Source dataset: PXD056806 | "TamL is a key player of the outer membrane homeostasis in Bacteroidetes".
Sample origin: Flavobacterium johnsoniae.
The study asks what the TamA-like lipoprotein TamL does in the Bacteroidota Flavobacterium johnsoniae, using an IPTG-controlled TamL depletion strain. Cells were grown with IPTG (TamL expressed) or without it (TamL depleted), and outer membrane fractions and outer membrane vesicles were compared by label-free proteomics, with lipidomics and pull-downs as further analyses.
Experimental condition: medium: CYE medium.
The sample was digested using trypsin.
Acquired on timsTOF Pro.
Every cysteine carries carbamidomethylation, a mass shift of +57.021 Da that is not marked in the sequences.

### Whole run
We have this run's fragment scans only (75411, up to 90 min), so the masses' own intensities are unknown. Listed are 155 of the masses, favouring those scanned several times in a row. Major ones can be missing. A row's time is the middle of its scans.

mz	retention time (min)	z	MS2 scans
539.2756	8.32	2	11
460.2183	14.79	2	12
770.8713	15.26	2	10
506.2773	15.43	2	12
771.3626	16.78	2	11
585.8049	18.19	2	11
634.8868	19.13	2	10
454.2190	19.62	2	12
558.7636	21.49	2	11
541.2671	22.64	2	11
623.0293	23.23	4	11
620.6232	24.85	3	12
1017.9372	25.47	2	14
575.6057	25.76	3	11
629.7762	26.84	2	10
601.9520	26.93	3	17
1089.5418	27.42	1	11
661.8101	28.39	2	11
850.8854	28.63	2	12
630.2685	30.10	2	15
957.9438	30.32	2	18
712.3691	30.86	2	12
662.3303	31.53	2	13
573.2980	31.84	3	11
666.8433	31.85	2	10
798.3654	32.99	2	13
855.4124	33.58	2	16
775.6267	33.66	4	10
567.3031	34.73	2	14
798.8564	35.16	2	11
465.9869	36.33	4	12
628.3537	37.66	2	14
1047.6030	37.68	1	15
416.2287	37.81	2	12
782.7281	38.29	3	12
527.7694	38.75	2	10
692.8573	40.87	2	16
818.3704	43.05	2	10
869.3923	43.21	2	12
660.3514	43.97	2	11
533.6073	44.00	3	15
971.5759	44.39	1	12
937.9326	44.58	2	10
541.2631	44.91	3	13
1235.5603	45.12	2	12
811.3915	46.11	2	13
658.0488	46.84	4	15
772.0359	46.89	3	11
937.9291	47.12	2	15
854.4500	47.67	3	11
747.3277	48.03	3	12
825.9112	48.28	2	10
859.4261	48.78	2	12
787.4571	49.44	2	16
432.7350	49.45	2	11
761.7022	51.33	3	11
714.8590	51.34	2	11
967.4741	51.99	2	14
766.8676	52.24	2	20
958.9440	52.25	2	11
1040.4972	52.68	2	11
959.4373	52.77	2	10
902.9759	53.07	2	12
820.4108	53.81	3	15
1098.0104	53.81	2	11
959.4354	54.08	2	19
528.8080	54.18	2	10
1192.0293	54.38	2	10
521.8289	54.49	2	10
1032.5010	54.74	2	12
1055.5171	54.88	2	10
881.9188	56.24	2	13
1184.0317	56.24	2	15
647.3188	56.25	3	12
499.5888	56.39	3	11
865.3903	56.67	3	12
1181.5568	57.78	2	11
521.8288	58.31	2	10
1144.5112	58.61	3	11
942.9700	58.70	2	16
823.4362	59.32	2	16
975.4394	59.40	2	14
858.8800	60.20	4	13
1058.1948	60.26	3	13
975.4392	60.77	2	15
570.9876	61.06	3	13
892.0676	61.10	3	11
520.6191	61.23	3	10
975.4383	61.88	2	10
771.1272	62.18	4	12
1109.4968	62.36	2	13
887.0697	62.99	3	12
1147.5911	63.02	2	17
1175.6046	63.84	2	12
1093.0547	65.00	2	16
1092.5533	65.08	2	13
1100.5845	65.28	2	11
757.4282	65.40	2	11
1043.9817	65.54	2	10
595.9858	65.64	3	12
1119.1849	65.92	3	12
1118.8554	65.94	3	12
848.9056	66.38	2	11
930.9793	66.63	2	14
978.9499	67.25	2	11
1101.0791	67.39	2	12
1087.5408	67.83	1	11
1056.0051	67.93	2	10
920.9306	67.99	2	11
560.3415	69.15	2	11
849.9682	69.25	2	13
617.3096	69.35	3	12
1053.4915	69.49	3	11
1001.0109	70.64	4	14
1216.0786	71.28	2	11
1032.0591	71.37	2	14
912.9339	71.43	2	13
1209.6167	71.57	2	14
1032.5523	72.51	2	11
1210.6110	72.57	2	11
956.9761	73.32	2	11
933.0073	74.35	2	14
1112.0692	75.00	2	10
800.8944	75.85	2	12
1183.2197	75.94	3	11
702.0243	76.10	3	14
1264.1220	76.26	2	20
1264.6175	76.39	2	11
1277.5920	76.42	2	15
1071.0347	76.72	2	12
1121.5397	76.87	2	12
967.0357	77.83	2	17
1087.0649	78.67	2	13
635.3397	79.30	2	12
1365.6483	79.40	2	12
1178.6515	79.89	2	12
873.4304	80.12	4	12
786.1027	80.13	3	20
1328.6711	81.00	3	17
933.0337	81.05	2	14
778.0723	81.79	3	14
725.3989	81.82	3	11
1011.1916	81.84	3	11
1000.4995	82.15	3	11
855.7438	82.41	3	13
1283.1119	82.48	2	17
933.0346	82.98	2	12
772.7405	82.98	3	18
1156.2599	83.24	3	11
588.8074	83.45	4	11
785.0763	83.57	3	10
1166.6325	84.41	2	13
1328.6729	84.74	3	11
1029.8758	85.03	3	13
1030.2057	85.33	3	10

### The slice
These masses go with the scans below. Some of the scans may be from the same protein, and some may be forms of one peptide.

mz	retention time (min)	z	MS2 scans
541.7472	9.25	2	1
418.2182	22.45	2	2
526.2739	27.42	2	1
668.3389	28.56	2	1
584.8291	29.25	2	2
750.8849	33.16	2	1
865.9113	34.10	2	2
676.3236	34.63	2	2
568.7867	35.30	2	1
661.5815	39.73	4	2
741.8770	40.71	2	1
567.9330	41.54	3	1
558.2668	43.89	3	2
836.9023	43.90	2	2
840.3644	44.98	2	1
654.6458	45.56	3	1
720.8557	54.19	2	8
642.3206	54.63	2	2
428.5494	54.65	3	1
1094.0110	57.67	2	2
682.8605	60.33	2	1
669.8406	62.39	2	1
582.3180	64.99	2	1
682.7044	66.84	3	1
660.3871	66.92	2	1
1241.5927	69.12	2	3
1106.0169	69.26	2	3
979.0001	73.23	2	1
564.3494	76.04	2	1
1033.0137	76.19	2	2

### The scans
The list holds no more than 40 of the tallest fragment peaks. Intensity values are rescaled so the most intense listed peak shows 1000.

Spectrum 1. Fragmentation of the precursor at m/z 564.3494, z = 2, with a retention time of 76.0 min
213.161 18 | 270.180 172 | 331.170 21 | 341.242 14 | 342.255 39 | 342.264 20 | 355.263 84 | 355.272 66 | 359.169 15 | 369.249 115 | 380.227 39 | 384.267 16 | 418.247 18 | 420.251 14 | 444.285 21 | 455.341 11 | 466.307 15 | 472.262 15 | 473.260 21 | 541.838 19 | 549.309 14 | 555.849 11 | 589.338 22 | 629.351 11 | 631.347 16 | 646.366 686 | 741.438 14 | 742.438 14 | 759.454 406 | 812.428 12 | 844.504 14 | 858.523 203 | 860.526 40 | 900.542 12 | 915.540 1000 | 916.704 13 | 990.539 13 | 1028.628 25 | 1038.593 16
Ions assigned:
y4: 549.31
y5: 646.37
y6: 759.45
y6 2+: 380.23
y7: 858.52
y8: 915.54
y9: 1028.63
b2: 213.16
b3: 270.18
b4: 369.25
y3-NH3: 418.25
y5-NH3: 629.35
y6-NH3: 742.44
int. PNF: 359.17
Putative peptide: VIGVLPNFLR
Reliability: 99%
From: Cytokinin riboside 5'-monophosphate phosphoribohydrolase (SAMN05444388_102232, A0A1M5IS97)

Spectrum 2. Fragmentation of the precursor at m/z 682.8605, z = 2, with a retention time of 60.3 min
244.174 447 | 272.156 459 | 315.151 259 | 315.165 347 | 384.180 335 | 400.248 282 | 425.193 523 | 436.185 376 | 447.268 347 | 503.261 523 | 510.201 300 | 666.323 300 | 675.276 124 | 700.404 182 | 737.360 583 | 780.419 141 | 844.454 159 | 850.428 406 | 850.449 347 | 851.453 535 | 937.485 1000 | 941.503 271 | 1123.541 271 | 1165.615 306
Ions assigned:
y4: 503.26
y5: 666.32
y6: 737.36
y7: 850.45
y8: 937.49
b3: 315.17
b8-H2O: 844.45
int. SLA: 272.16
Putative peptide: LSNISLAYQMPK
Reliability: 90%
From: SusC-like TonB-dependent receptor (Fjoh_2008, A5FIC5)

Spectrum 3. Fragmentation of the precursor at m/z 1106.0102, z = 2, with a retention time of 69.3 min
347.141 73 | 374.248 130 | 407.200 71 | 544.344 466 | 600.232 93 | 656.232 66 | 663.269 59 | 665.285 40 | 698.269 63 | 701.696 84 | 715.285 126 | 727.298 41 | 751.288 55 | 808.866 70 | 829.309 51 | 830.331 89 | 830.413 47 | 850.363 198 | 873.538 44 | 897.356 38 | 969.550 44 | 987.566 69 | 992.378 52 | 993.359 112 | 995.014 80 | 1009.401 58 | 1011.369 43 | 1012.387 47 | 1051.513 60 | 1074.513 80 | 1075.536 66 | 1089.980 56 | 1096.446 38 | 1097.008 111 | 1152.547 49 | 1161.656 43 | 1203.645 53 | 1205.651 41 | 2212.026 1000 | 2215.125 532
Ions assigned:
y5: 544.34
b6: 715.29
b8: 1009.40
b9: 1096.45
y9-NH3: 969.55
b6-NH3: 698.27
b7-NH3: 829.31
b8-NH3: 992.38
precursor-H2O 2+: 1097.01
Putative peptide: DNQLEDMYSENQTVGINLK
Reliability: 60%
From: SusC-like TonB-dependent receptor (Fjoh_2008, A5FIC5), if the peptide is right

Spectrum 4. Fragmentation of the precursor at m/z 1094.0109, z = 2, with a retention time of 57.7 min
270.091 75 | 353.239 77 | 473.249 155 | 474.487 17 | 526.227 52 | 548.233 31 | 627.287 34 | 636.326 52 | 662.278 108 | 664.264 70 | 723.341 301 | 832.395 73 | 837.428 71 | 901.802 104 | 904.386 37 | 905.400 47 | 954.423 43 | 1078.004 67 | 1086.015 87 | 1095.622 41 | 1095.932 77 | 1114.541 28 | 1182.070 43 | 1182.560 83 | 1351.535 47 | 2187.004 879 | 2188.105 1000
Ions assigned:
y4: 473.25
y6: 723.34
b5: 548.23
b6: 662.28
b8: 832.40
precursor: 2187.00
Putative peptide: MSSEINGINQNYISYPSNR
Reliability: 90%
From: TonB-dependent receptor (Fjoh_2098, A5FI41)

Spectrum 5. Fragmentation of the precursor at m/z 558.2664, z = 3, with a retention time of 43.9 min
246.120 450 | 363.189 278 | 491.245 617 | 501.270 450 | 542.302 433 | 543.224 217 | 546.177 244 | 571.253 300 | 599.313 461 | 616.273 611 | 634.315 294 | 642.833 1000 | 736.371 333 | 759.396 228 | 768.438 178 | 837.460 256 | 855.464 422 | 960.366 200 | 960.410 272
Ions assigned:
y7: 768.44
y8: 855.46
y11 2+: 599.31
y12 2+: 642.83
y8-H2O: 837.46
y12-NH3 2+: 634.32
Putative peptide: DSWSDNISATHIQAK
Reliability: 90%
From: TonB-dependent receptor (Fjoh_2098, A5FI41)

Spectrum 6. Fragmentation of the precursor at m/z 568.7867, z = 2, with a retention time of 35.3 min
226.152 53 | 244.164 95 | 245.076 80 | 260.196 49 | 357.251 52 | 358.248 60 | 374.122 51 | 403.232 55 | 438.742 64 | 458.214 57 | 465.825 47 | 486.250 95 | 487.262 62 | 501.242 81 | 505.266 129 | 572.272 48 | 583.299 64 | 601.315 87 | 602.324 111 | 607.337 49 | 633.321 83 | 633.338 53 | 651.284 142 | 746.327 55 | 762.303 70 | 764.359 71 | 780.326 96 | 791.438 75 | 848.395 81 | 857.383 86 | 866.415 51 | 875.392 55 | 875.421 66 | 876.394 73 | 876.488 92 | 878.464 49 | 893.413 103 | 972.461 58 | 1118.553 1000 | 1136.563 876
Ions assigned:
y2: 244.16
y3: 357.25
y5: 601.32
y7: 876.49
y7 2+: 438.74
b5: 651.28
b6: 780.33
b7: 893.41
b6-H2O: 762.30
b7-H2O: 875.39
b7-NH3: 876.39
b8-H2O: 972.46
precursor: 1136.56
Putative peptide: EMFKDEIPK
Reliability: 99%
From: UspA domain protein (Fjoh_2708, A5FGE1)

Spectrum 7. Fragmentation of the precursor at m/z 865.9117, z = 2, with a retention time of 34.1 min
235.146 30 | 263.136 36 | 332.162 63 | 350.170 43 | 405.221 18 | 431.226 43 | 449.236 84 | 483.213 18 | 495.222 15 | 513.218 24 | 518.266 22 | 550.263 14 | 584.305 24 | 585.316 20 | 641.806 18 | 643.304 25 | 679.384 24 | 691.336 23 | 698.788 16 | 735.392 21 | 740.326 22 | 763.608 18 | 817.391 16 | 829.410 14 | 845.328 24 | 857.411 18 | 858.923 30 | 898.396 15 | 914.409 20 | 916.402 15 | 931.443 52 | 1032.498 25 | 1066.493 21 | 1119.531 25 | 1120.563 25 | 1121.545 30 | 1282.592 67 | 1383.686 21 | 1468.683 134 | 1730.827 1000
Ions assigned:
y8: 931.44
y9: 1032.50
y10: 1119.53
y11: 1282.59
y11 2+: 641.81
y12 2+: 691.34
y13: 1468.68
b2: 263.14
b3: 350.17
b4: 449.24
b8: 857.41
b9: 914.41
b3-H2O: 332.16
b4-H2O: 431.23
a2: 235.15
a8: 829.41
precursor: 1730.83
Putative peptide: YVSVYSTGGYTYDKK
Reliability: 99%
From: SusC-like TonB-dependent receptor (Fjoh_2008, A5FIC5)

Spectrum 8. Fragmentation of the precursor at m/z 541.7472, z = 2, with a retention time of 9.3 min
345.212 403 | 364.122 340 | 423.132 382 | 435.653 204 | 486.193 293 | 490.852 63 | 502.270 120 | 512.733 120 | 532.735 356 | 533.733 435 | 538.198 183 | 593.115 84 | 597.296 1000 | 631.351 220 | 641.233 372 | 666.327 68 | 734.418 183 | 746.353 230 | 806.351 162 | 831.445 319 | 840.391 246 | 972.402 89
Ions assigned:
y5: 597.30
y7: 840.39
b4: 486.19
precursor-H2O 2+: 532.74
Putative peptide: QNENSFSTR
Reliability: 90%
From: TonB-dependent receptor (Fjoh_2098, A5FI41)

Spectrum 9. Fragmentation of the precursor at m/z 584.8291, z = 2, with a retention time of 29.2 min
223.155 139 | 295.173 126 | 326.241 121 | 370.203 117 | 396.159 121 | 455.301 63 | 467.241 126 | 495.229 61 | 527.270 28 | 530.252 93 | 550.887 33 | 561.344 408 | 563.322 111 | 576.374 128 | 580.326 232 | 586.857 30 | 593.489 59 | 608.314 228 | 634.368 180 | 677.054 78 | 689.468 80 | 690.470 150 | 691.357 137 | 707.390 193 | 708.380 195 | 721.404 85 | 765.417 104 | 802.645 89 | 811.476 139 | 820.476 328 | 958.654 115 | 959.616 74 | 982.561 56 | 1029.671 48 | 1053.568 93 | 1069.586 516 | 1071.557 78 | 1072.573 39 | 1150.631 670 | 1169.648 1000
Ions assigned:
y5: 561.34
y7: 811.48
y9: 982.56
y10: 1069.59
b5: 495.23
b6: 608.31
b7: 707.39
b8: 820.48
a5: 467.24
a6: 580.33
Putative peptide: VSGNHIVLMAK
Reliability: 99%
From: SusC-like TonB-dependent receptor (Fjoh_2008, A5FIC5)

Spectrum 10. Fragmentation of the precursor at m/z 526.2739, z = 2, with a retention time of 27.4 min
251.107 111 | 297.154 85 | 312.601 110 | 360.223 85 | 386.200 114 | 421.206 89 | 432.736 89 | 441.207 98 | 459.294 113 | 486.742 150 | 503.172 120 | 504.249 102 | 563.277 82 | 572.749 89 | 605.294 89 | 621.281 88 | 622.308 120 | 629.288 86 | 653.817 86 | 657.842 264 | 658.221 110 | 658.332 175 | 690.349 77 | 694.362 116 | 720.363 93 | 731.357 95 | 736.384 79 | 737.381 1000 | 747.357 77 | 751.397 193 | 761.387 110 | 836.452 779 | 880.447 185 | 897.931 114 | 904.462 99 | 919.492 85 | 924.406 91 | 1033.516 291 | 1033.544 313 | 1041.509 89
Ions assigned:
y3: 360.22
y4: 459.29
y6: 737.38
y7: 836.45
y6-NH3: 720.36
y8-H2O: 919.49
b3-H2O: 297.15
Putative peptide: NTVDYVNVK
Reliability: 98%
From: SusC-like TonB-dependent receptor (Fjoh_2008, A5FIC5)

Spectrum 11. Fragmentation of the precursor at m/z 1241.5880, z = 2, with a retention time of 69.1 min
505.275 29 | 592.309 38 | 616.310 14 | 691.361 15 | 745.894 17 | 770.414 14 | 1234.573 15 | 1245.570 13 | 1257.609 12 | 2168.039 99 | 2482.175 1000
Ions assigned:
y5: 505.28
y6: 592.31
y20: 2168.04
b10: 1257.61
precursor: 2482.18
Putative peptide: WQPYNQLVNNDGTNFVSTAASR
Reliability: 60%
From: SusC-like TonB-dependent receptor (Fjoh_2008, A5FIC5), if the peptide is right

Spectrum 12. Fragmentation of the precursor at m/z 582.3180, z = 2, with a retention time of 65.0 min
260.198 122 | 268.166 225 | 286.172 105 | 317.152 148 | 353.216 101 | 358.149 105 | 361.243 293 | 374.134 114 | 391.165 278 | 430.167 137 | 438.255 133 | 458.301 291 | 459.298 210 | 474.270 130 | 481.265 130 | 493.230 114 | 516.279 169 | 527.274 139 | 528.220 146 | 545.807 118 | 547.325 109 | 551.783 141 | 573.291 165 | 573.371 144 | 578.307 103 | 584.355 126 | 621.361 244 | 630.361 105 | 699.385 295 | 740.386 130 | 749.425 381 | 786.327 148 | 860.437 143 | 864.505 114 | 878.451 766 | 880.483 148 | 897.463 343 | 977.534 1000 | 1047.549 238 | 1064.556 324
Ions assigned:
y2: 260.20
y3: 361.24
y4: 458.30
y5: 621.36
y6: 749.43
y7: 878.45
y8: 977.53
y9: 1064.56
b3: 286.17
y7-H2O: 860.44
y9-NH3: 1047.55
b3-H2O: 268.17
Putative peptide: VSVEQYPTLK
Reliability: 99%
From: LemA protein (SAMN05444388_113102, A0A1M6S338)

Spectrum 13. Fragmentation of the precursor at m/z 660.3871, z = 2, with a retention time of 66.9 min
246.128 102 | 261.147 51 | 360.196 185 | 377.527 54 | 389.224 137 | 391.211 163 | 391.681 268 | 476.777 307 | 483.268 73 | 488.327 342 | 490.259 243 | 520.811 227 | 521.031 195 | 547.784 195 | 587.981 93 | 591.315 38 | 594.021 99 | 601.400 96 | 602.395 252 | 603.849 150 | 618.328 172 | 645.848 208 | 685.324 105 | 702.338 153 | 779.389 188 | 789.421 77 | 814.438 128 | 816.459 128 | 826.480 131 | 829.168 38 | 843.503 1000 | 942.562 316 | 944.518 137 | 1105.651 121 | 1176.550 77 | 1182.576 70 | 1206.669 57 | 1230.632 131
Ions assigned:
y4: 488.33
y5: 601.40
y7: 843.50
y8: 942.56
y9: 1105.65
y10: 1206.67
y10 2+: 603.85
b5: 591.32
y7-NH3: 826.48
b3-H2O: 360.20
b6-NH3: 702.34
b7-H2O: 814.44
Putative peptide: LTYVNQLLISR
Reliability: 99%
From: DUF5777 domain-containing protein (SAMN05444388_103147, A0A1M5KNF6)

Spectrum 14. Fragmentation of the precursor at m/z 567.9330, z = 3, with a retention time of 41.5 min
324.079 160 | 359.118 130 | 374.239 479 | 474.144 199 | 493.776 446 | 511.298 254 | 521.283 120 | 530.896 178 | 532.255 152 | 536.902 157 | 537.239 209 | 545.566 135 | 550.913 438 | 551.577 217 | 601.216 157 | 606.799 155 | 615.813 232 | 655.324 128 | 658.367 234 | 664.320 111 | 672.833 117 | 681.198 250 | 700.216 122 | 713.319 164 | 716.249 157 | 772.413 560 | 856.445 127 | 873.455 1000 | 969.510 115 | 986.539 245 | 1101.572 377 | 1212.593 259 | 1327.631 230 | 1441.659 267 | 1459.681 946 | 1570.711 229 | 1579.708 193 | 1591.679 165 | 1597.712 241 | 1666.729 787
Ions assigned:
y4: 374.24
y5: 511.30
y6: 658.37
y7: 772.41
y8: 873.46
y9: 986.54
y9 2+: 493.78
y10: 1101.57
y11 2+: 615.81
y12 2+: 672.83
y13: 1459.68
b5: 601.22
b6: 716.25
y8-NH3: 856.45
y9-NH3: 969.51
y11-H2O: 1212.59
y11-H2O 2+: 606.80
y12-NH3: 1327.63
y12-NH3 2+: 664.32
y13-H2O: 1441.66
y14-NH3: 1570.71
int. DNE: 359.12
int. DNED: 474.14
Putative peptide: NQDNEDITNFHGLGK
Reliability: 99%
From: NADH-quinone oxidoreductase subunit N (nuoN, A5FKK7)

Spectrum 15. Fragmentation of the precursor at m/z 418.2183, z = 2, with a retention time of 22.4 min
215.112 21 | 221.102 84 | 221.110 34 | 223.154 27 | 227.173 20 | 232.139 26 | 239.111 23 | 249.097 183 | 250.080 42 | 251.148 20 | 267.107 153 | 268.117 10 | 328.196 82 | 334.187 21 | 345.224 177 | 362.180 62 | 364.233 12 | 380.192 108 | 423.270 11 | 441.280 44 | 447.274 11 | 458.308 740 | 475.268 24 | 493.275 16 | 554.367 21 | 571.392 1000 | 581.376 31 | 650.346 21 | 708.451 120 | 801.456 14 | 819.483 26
Ions assigned:
y5: 650.35
Putative peptide: ANENFLK
Reliability: 45%
From: LemA protein (SAMN05444388_113102, A0A1M6S338), if the peptide is right

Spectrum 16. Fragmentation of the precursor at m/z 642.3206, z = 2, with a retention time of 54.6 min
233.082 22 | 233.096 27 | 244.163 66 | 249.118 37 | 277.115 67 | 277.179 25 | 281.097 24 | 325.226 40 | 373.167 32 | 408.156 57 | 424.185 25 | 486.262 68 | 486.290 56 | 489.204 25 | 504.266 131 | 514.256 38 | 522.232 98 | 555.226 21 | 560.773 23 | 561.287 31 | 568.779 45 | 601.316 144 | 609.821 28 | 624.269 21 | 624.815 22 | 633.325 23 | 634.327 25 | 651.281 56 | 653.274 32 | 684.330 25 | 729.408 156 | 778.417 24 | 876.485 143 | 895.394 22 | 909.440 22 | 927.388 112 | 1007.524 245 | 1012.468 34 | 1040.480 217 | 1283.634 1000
Compared with scan 6, the neutral mass is about 147.07 Da heavier. The peaks in common include scan 6's y2, y5 and y7. Moved by the same mass: scan 6's b6 to 927.39 (b7 here), b7 to 1040.48 (b8 here).
Ions assigned:
y2: 244.16
y4: 486.29
y5: 601.32
y6: 729.41
y7: 876.49
y8: 1007.52
y8 2+: 504.27
y9 2+: 568.78
b2: 277.12
b3: 408.16
b4: 555.23
b7: 927.39
b8: 1040.48
a2: 249.12
precursor-H2O 2+: 633.33
precursor: 1283.63
int. KDE: 373.17
int. MFKD: 522.23
Putative peptide: FEMFKDEIPK
Reliability: 99%
From: UspA domain protein (Fjoh_2708, A5FGE1)

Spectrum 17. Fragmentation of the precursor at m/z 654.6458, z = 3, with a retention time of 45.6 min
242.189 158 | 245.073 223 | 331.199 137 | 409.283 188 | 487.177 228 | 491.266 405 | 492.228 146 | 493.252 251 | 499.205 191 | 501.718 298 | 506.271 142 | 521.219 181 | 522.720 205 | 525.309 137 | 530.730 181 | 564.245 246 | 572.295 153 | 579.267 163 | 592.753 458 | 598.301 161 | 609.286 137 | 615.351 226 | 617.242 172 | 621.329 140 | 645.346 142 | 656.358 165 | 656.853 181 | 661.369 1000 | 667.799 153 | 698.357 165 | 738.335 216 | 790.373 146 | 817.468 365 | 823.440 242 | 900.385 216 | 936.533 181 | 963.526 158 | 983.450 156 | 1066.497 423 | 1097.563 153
Ions assigned:
y4: 491.27
y6: 661.37
y8: 817.47
b4: 493.25
b7: 900.39
y15-H2O 2+: 790.37
b9-NH3 2+: 521.22
b10-H2O 2+: 564.25
b11-H2O 2+: 592.75
int. NQDE: 487.18
Putative peptide: LHNQDEYTGSGVGLALCK
Reliability: 90%
From: a variant or close relative of histidine kinase (SAMN05444388_11631, A0A1M5V7K2)

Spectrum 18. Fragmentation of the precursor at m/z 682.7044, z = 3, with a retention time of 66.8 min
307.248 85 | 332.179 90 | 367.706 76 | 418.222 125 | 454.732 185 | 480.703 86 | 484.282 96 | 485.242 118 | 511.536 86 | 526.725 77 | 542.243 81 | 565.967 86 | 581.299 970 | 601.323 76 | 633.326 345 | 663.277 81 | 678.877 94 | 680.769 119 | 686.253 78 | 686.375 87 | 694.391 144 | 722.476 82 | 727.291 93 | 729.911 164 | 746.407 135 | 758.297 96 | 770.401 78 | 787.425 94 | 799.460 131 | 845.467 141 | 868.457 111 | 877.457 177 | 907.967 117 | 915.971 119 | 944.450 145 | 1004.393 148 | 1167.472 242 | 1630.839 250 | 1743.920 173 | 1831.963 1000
Ions assigned:
y4: 418.22
y6: 633.33
y7: 746.41
y8: 845.47
y17: 1831.96
b11 2+: 601.32
y17-NH3 2+: 907.97
Putative peptide: TISATDIKEIEVITNPSSK
Reliability: 90%
From: TonB-dependent receptor (Fjoh_2098, A5FI41)

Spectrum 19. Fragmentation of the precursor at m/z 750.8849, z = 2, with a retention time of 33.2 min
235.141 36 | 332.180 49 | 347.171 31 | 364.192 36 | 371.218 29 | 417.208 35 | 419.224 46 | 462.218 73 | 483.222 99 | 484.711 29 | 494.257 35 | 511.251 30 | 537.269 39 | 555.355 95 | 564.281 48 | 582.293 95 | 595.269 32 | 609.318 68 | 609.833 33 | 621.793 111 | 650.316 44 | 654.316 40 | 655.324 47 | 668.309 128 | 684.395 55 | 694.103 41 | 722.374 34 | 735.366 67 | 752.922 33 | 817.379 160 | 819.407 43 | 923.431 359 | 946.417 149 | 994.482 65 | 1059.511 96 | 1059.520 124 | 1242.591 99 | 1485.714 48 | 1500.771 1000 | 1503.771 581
Ions assigned:
y5: 654.32
y6: 817.38
y7: 946.42
y8: 1059.51
b5: 555.36
b6: 684.40
b10 2+: 582.29
y10-NH3 2+: 650.32
b11-NH3 2+: 655.32
Putative peptide: AIEKLEYTTNYR
Reliability: 90%
From: SusC-like TonB-dependent receptor (Fjoh_2008, A5FIC5)

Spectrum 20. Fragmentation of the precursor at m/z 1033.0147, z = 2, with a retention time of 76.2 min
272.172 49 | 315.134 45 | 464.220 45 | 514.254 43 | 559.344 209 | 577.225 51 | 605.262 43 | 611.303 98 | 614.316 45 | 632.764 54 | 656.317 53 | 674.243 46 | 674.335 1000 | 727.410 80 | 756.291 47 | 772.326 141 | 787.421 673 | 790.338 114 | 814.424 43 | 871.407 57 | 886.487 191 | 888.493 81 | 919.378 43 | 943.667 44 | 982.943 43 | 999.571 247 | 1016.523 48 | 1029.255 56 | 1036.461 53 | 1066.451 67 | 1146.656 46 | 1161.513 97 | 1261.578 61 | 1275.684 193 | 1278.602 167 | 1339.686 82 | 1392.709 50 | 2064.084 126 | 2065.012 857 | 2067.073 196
Ions assigned:
y6: 674.34
y7: 787.42
y8: 886.49
y9: 999.57
y11: 1275.68
b5: 577.23
b7: 790.34
b8: 919.38
b9: 1066.45
b11: 1278.60
y6-H2O: 656.32
b6-NH3: 674.24
b7-H2O: 772.33
b10-H2O: 1161.51
b11-NH3: 1261.58
precursor: 2065.01
Putative peptide: EFANDNVEFLVLPSDEVK
Reliability: 90%
From: UspA domain protein (Fjoh_2708, A5FGE1)

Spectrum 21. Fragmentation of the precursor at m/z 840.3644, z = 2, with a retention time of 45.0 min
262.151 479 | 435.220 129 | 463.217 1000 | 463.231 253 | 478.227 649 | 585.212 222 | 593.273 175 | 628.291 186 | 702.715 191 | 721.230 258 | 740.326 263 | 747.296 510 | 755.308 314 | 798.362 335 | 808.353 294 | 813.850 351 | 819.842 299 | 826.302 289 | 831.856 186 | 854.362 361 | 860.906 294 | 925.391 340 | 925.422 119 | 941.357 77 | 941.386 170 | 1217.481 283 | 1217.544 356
Ions assigned:
y2: 262.15
y4: 478.23
y7: 854.36
y8: 925.39
y12 2+: 755.31
b4: 463.22
b8: 941.39
b7-H2O: 808.35
a4: 435.22
Putative peptide: AVYEYEADFNSESR
Reliability: 99%
From: SusC-like TonB-dependent receptor (Fjoh_2008, A5FIC5)

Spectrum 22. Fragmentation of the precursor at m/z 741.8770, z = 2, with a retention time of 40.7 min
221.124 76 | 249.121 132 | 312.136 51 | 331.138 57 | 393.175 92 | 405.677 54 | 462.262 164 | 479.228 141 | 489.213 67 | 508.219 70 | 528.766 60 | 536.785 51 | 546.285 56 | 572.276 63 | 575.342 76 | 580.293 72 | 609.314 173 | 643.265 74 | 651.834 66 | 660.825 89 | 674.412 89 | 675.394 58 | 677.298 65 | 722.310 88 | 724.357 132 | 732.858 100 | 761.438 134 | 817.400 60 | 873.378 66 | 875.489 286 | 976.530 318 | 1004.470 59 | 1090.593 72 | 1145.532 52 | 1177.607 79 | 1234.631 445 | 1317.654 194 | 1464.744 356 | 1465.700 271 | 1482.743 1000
Ions assigned:
y4: 462.26
y5: 575.34
y6: 674.41
y7: 761.44
y8: 875.49
y9: 976.53
y10: 1090.59
y11: 1177.61
y12: 1234.63
b2: 249.12
b4: 393.18
b7: 722.31
y10-H2O 2+: 536.79
y11-H2O 2+: 580.29
y12-NH3 2+: 609.31
y13-H2O: 1317.65
b5-H2O: 489.21
b10-NH3: 1004.47
precursor-H2O 2+: 732.86
precursor: 1482.74
Putative peptide: FTGSNTNSVISEVK
Reliability: 99%
From: UspA domain protein (Fjoh_2708, A5FGE1)

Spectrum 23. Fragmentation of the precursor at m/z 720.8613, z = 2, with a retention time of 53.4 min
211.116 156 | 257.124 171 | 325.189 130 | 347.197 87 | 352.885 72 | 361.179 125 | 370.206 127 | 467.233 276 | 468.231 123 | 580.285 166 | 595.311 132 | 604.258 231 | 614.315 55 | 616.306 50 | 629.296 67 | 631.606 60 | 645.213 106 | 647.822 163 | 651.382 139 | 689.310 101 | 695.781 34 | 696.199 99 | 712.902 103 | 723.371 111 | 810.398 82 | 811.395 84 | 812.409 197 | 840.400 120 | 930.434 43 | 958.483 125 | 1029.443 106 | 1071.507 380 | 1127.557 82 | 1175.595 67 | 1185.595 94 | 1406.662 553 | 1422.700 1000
Ions assigned:
y3: 347.20
y5: 595.31
y6: 723.37
y7: 810.40
y9: 1071.51
b2: 257.12
b3: 370.21
y11-H2O 2+: 647.82
b4-NH3: 467.23
b8-NH3: 930.43
y7 iso1: 811.40
Putative peptide: QQLNFSQTFAEK
Reliability: 99%
From: SusC-like TonB-dependent receptor (Fjoh_2008, A5FIC5)

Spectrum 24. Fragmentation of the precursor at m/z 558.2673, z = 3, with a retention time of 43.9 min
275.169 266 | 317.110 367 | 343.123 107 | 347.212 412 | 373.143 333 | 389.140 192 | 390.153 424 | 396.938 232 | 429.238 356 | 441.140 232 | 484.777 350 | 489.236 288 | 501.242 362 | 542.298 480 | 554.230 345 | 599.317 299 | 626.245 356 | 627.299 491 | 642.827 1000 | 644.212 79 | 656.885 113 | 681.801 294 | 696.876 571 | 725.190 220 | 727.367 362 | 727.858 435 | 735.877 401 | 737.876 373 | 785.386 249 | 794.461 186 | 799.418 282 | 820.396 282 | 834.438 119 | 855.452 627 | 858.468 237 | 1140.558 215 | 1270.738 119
Same precursor as scan 5 and at about the same time. Shared peaks include scan 5's y8, y11 2+ and y12 2+.
Ions assigned:
y8: 855.45
y9 2+: 484.78
y11 2+: 599.32
y12 2+: 642.83
y13 2+: 735.88
b3: 389.14
y13-NH3 2+: 727.37
Putative peptide: DSWSDNISATHIQAK
Reliability: 90%
From: TonB-dependent receptor (Fjoh_2098, A5FI41)

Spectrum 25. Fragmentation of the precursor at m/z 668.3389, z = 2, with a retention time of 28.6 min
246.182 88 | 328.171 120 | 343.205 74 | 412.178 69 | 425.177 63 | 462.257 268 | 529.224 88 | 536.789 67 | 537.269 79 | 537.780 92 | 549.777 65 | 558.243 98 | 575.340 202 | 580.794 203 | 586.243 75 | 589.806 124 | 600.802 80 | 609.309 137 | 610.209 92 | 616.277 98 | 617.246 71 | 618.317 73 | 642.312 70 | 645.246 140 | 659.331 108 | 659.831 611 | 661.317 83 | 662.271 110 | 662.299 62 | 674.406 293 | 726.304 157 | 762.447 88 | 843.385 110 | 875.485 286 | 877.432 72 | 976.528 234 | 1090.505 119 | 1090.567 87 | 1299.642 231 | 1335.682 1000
Compared with scan 22, this peptide measures about 147.08 Da lighter. Recurring here: that scan's y4, y5, y6, y8 and y9.
Ions assigned:
y2: 246.18
y4: 462.26
y5: 575.34
y6: 674.41
y8: 875.49
y9: 976.53
y10: 1090.57
b7: 662.27
b11: 1090.51
y10-H2O 2+: 536.79
y10-NH3 2+: 537.27
y11-NH3 2+: 580.79
y12-NH3 2+: 609.31
b7-NH3: 645.25
precursor-H2O 2+: 659.33
precursor-NH3 2+: 659.83
precursor: 1335.68
Putative peptide: TGSNTNSVISEVK
Reliability: 99%
From: UspA domain protein (Fjoh_2708, A5FGE1)

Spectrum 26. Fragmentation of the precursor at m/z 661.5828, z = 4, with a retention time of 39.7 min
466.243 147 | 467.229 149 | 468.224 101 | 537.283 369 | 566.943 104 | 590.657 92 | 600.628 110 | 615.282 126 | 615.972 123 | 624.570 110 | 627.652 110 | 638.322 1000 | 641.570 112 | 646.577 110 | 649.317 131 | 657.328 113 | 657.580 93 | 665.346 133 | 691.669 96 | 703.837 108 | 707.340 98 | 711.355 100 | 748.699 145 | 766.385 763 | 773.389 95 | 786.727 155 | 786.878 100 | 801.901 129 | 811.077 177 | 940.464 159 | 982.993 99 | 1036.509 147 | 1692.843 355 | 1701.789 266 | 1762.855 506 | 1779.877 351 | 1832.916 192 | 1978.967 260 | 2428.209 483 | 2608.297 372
Ions assigned:
y3: 466.24
y4: 537.28
y5: 638.32
y6: 766.39
y9: 1036.51
y14: 1692.84
y17: 1978.97
y19 3+: 748.70
y21: 2428.21
b6: 665.35
b13 2+: 711.36
b9-H2O 2+: 467.23
precursor-NH3 4+: 657.33
precursor-NH3 4+ iso1: 657.58
Putative peptide: NTALQHSQAVNKEWGNVQTAYQR
Reliability: 90%
From: LemA protein (SAMN05444388_113102, A0A1M6S338)

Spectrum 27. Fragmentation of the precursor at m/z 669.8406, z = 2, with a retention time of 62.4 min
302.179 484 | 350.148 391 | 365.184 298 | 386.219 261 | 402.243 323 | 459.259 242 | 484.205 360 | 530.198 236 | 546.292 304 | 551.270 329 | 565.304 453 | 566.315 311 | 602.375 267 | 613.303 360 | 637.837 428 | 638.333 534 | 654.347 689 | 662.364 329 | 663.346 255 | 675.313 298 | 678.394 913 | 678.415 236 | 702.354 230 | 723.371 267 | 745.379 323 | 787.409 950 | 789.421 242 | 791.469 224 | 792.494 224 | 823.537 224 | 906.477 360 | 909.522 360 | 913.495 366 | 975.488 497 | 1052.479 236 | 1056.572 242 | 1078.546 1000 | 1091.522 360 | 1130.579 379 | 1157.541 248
Ions assigned:
y3: 402.24
y4: 565.30
y5: 678.39
y6: 791.47
y9: 1078.55
y10 2+: 613.30
b5-H2O: 530.20
precursor-CH4SO 2+: 637.84
precursor-CH4SO 2+ iso1: 638.33
Putative peptide: LM[Oxidation]DGDLIYNLR
Reliability: 99%
From: UspA domain protein (Fjoh_2708, A5FGE1)

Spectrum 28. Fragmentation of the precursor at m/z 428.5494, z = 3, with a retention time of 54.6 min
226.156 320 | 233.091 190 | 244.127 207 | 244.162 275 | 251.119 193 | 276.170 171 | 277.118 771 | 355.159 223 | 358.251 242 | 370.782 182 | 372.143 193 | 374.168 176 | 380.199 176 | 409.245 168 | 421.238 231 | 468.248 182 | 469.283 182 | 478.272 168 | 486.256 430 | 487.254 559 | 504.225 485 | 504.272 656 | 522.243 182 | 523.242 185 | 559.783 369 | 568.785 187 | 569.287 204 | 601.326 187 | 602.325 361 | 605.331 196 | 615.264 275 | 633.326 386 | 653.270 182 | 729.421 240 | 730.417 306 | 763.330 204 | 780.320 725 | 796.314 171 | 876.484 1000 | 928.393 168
The same neutral mass as scan 16, at another charge and at about the same time. The peaks in common include that scan's b2, y2, y5, y6, y7, y8 2+ and y9 2+.
Ions assigned:
y2: 244.16
y5: 601.33
y6: 729.42
y7: 876.48
y8 2+: 504.27
y9 2+: 568.79
b2: 277.12
y2-H2O: 226.16
y9-H2O 2+: 559.78
int. KDEI: 486.26
int. MFKD: 522.24
y9 2+ iso1: 569.29
Putative peptide: FEMFKDEIPK
Reliability: 99%
From: UspA domain protein (Fjoh_2708, A5FGE1)

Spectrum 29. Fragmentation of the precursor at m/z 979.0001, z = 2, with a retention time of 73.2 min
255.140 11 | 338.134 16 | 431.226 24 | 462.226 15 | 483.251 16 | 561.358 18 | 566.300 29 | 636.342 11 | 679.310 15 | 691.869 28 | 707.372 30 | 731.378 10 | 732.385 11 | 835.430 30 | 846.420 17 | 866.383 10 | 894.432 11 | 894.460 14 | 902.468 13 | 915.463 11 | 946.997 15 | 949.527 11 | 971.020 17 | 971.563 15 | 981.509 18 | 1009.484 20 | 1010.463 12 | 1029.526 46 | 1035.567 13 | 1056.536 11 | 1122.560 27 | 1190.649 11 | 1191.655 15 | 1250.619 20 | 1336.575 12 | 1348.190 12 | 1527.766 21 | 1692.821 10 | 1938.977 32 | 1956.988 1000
Ions assigned:
y6: 731.38
y7: 894.46
y8: 1009.48
y9: 1122.56
y10: 1250.62
b4: 431.23
b6: 707.37
b7: 835.43
precursor: 1956.99
Putative peptide: APVYYLQLDYPQAYPR
Reliability: 90%
From: SusC-like TonB-dependent receptor (Fjoh_2008, A5FIC5)

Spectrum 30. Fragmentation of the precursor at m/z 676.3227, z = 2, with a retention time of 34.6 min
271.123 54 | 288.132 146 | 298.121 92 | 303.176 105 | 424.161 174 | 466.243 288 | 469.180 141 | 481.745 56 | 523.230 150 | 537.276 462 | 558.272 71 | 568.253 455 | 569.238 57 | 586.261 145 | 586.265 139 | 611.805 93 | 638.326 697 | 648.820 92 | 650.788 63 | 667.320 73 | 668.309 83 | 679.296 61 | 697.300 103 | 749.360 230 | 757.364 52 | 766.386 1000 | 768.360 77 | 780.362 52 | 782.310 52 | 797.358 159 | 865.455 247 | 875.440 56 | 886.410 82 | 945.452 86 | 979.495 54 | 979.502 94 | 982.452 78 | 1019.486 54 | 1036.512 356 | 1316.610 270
Relative to scan 26, the neutral mass is about 1291.67 Da lighter. The peaks in common include that scan's y3, y4, y5, y6 and y9.
Ions assigned:
y2: 303.18
y3: 466.24
y4: 537.28
y5: 638.33
y6: 766.39
y7: 865.46
y8: 979.50
y9: 1036.51
y10 2+: 611.81
b5: 586.26
b8: 886.41
y6-NH3: 749.36
y8-NH3 2+: 481.75
y9-NH3: 1019.49
b2-H2O: 298.12
b4-H2O: 469.18
b5-H2O: 568.25
b5-NH3: 569.24
b6-NH3: 697.30
b7-H2O: 797.36
a2: 288.13
precursor-H2O 2+: 667.32
Putative peptide: EWGNVQTAYQR
Reliability: 99%
From: LemA protein (SAMN05444388_113102, A0A1M6S338)

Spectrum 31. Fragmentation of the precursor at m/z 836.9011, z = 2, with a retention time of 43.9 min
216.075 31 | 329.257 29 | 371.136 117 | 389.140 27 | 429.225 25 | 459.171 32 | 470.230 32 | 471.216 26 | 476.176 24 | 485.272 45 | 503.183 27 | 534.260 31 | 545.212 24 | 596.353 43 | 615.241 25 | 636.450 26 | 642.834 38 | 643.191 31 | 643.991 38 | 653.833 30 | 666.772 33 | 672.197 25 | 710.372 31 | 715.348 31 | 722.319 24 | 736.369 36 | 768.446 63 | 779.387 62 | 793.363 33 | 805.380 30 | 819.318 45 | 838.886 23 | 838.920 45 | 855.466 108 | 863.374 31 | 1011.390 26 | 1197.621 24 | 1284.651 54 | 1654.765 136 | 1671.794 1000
The same neutral mass as scan 24, in a different charge state and at about the same time. Recurring here: scan 24's b3, y8 and y12 2+.
Ions assigned:
y5: 596.35
y7: 768.45
y8: 855.47
y11: 1197.62
y12: 1284.65
y12 2+: 642.83
y14 2+: 779.39
b3: 389.14
b4: 476.18
b3-H2O: 371.14
Putative peptide: DSWSDNISATHIQAK
Reliability: 90%
From: TonB-dependent receptor (Fjoh_2098, A5FI41)

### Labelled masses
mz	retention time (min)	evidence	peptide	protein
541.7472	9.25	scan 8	QNENSFSTR	TonB-dependent receptor (A5FI41)
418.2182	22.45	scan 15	ANENFLK (only a guess)	LemA protein (A0A1M6S338), if the peptide is right
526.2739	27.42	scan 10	NTVDYVNVK	SusC-like TonB-dependent receptor (A5FIC5)
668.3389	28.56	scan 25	TGSNTNSVISEVK	UspA domain protein (A5FGE1)
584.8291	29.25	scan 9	VSGNHIVLMAK	SusC-like TonB-dependent receptor (A5FIC5)
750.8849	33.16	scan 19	AIEKLEYTTNYR	SusC-like TonB-dependent receptor (A5FIC5)
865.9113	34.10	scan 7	YVSVYSTGGYTYDKK	SusC-like TonB-dependent receptor (A5FIC5)
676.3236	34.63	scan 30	EWGNVQTAYQR	LemA protein (A0A1M6S338)
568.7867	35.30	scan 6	EMFKDEIPK	UspA domain protein (A5FGE1)
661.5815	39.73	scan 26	NTALQHSQAVNKEWGNVQTAYQR	LemA protein (A0A1M6S338)
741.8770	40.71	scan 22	FTGSNTNSVISEVK	UspA domain protein (A5FGE1)
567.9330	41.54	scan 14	NQDNEDITNFHGLGK	nuoN
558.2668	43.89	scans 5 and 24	DSWSDNISATHIQAK	TonB-dependent receptor (A5FI41)
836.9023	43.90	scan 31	DSWSDNISATHIQAK	TonB-dependent receptor (A5FI41)
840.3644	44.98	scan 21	AVYEYEADFNSESR	SusC-like TonB-dependent receptor (A5FIC5)
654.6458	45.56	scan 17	LHNQDEYTGSGVGLALCK	a variant or close relative of histidine kinase (A0A1M5V7K2)
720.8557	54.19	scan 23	QQLNFSQTFAEK	SusC-like TonB-dependent receptor (A5FIC5)
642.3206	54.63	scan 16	FEMFKDEIPK	UspA domain protein (A5FGE1)
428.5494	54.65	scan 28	FEMFKDEIPK	UspA domain protein (A5FGE1)
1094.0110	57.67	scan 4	MSSEINGINQNYISYPSNR	TonB-dependent receptor (A5FI41)
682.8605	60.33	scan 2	LSNISLAYQMPK	SusC-like TonB-dependent receptor (A5FIC5)
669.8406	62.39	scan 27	LM[Oxidation]DGDLIYNLR	UspA domain protein (A5FGE1)
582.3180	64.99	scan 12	VSVEQYPTLK	LemA protein (A0A1M6S338)
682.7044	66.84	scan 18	TISATDIKEIEVITNPSSK	TonB-dependent receptor (A5FI41)
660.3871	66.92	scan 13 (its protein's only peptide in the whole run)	LTYVNQLLISR	DUF5777 domain-containing protein (A0A1M5KNF6) (rests on one peptide)
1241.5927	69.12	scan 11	WQPYNQLVNNDGTNFVSTAASR (uncertain)	SusC-like TonB-dependent receptor (A5FIC5), if the peptide is right
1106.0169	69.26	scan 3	DNQLEDMYSENQTVGINLK (uncertain)	SusC-like TonB-dependent receptor (A5FIC5), if the peptide is right
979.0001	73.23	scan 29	APVYYLQLDYPQAYPR	SusC-like TonB-dependent receptor (A5FIC5)
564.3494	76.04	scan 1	VIGVLPNFLR	Cytokinin riboside 5'-monophosphate phosphoribohydrolase (A0A1M5IS97)
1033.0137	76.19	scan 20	EFANDNVEFLVLPSDEVK	UspA domain protein (A5FGE1)

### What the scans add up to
- Scans 2, 7, 9, 10, 19, 21, 23 and 29: 8 peptides of SusC-like TonB-dependent receptor (Fjoh_2008, A5FIC5). These scans cover residues 59-70, 110-120, 678-689, 757-771, 956-980, 1107-1120 and 1138-1149 of its 1198 residues. Scans 3 and 11 may belong here too.
- Scans 4, 5, 8, 18, 24 and 31: 4 peptides of TonB-dependent receptor (Fjoh_2098, A5FI41). These scans cover residues 185-203, 223-237, 290-298 and 744-762 of its 794 residues.
- Scans 6, 16, 20, 22, 25, 27 and 28: 6 peptides of UspA domain protein (Fjoh_2708, A5FGE1). These scans cover residues 64-73, 92-102, 127-140 and 209-226 of its 277 residues.
- Scans 12, 26 and 30: 3 peptides of LemA protein (SAMN05444388_113102, A0A1M6S338). These scans cover residues 27-49 and 116-125 of its 194 residues. Scan 15 may belong here too.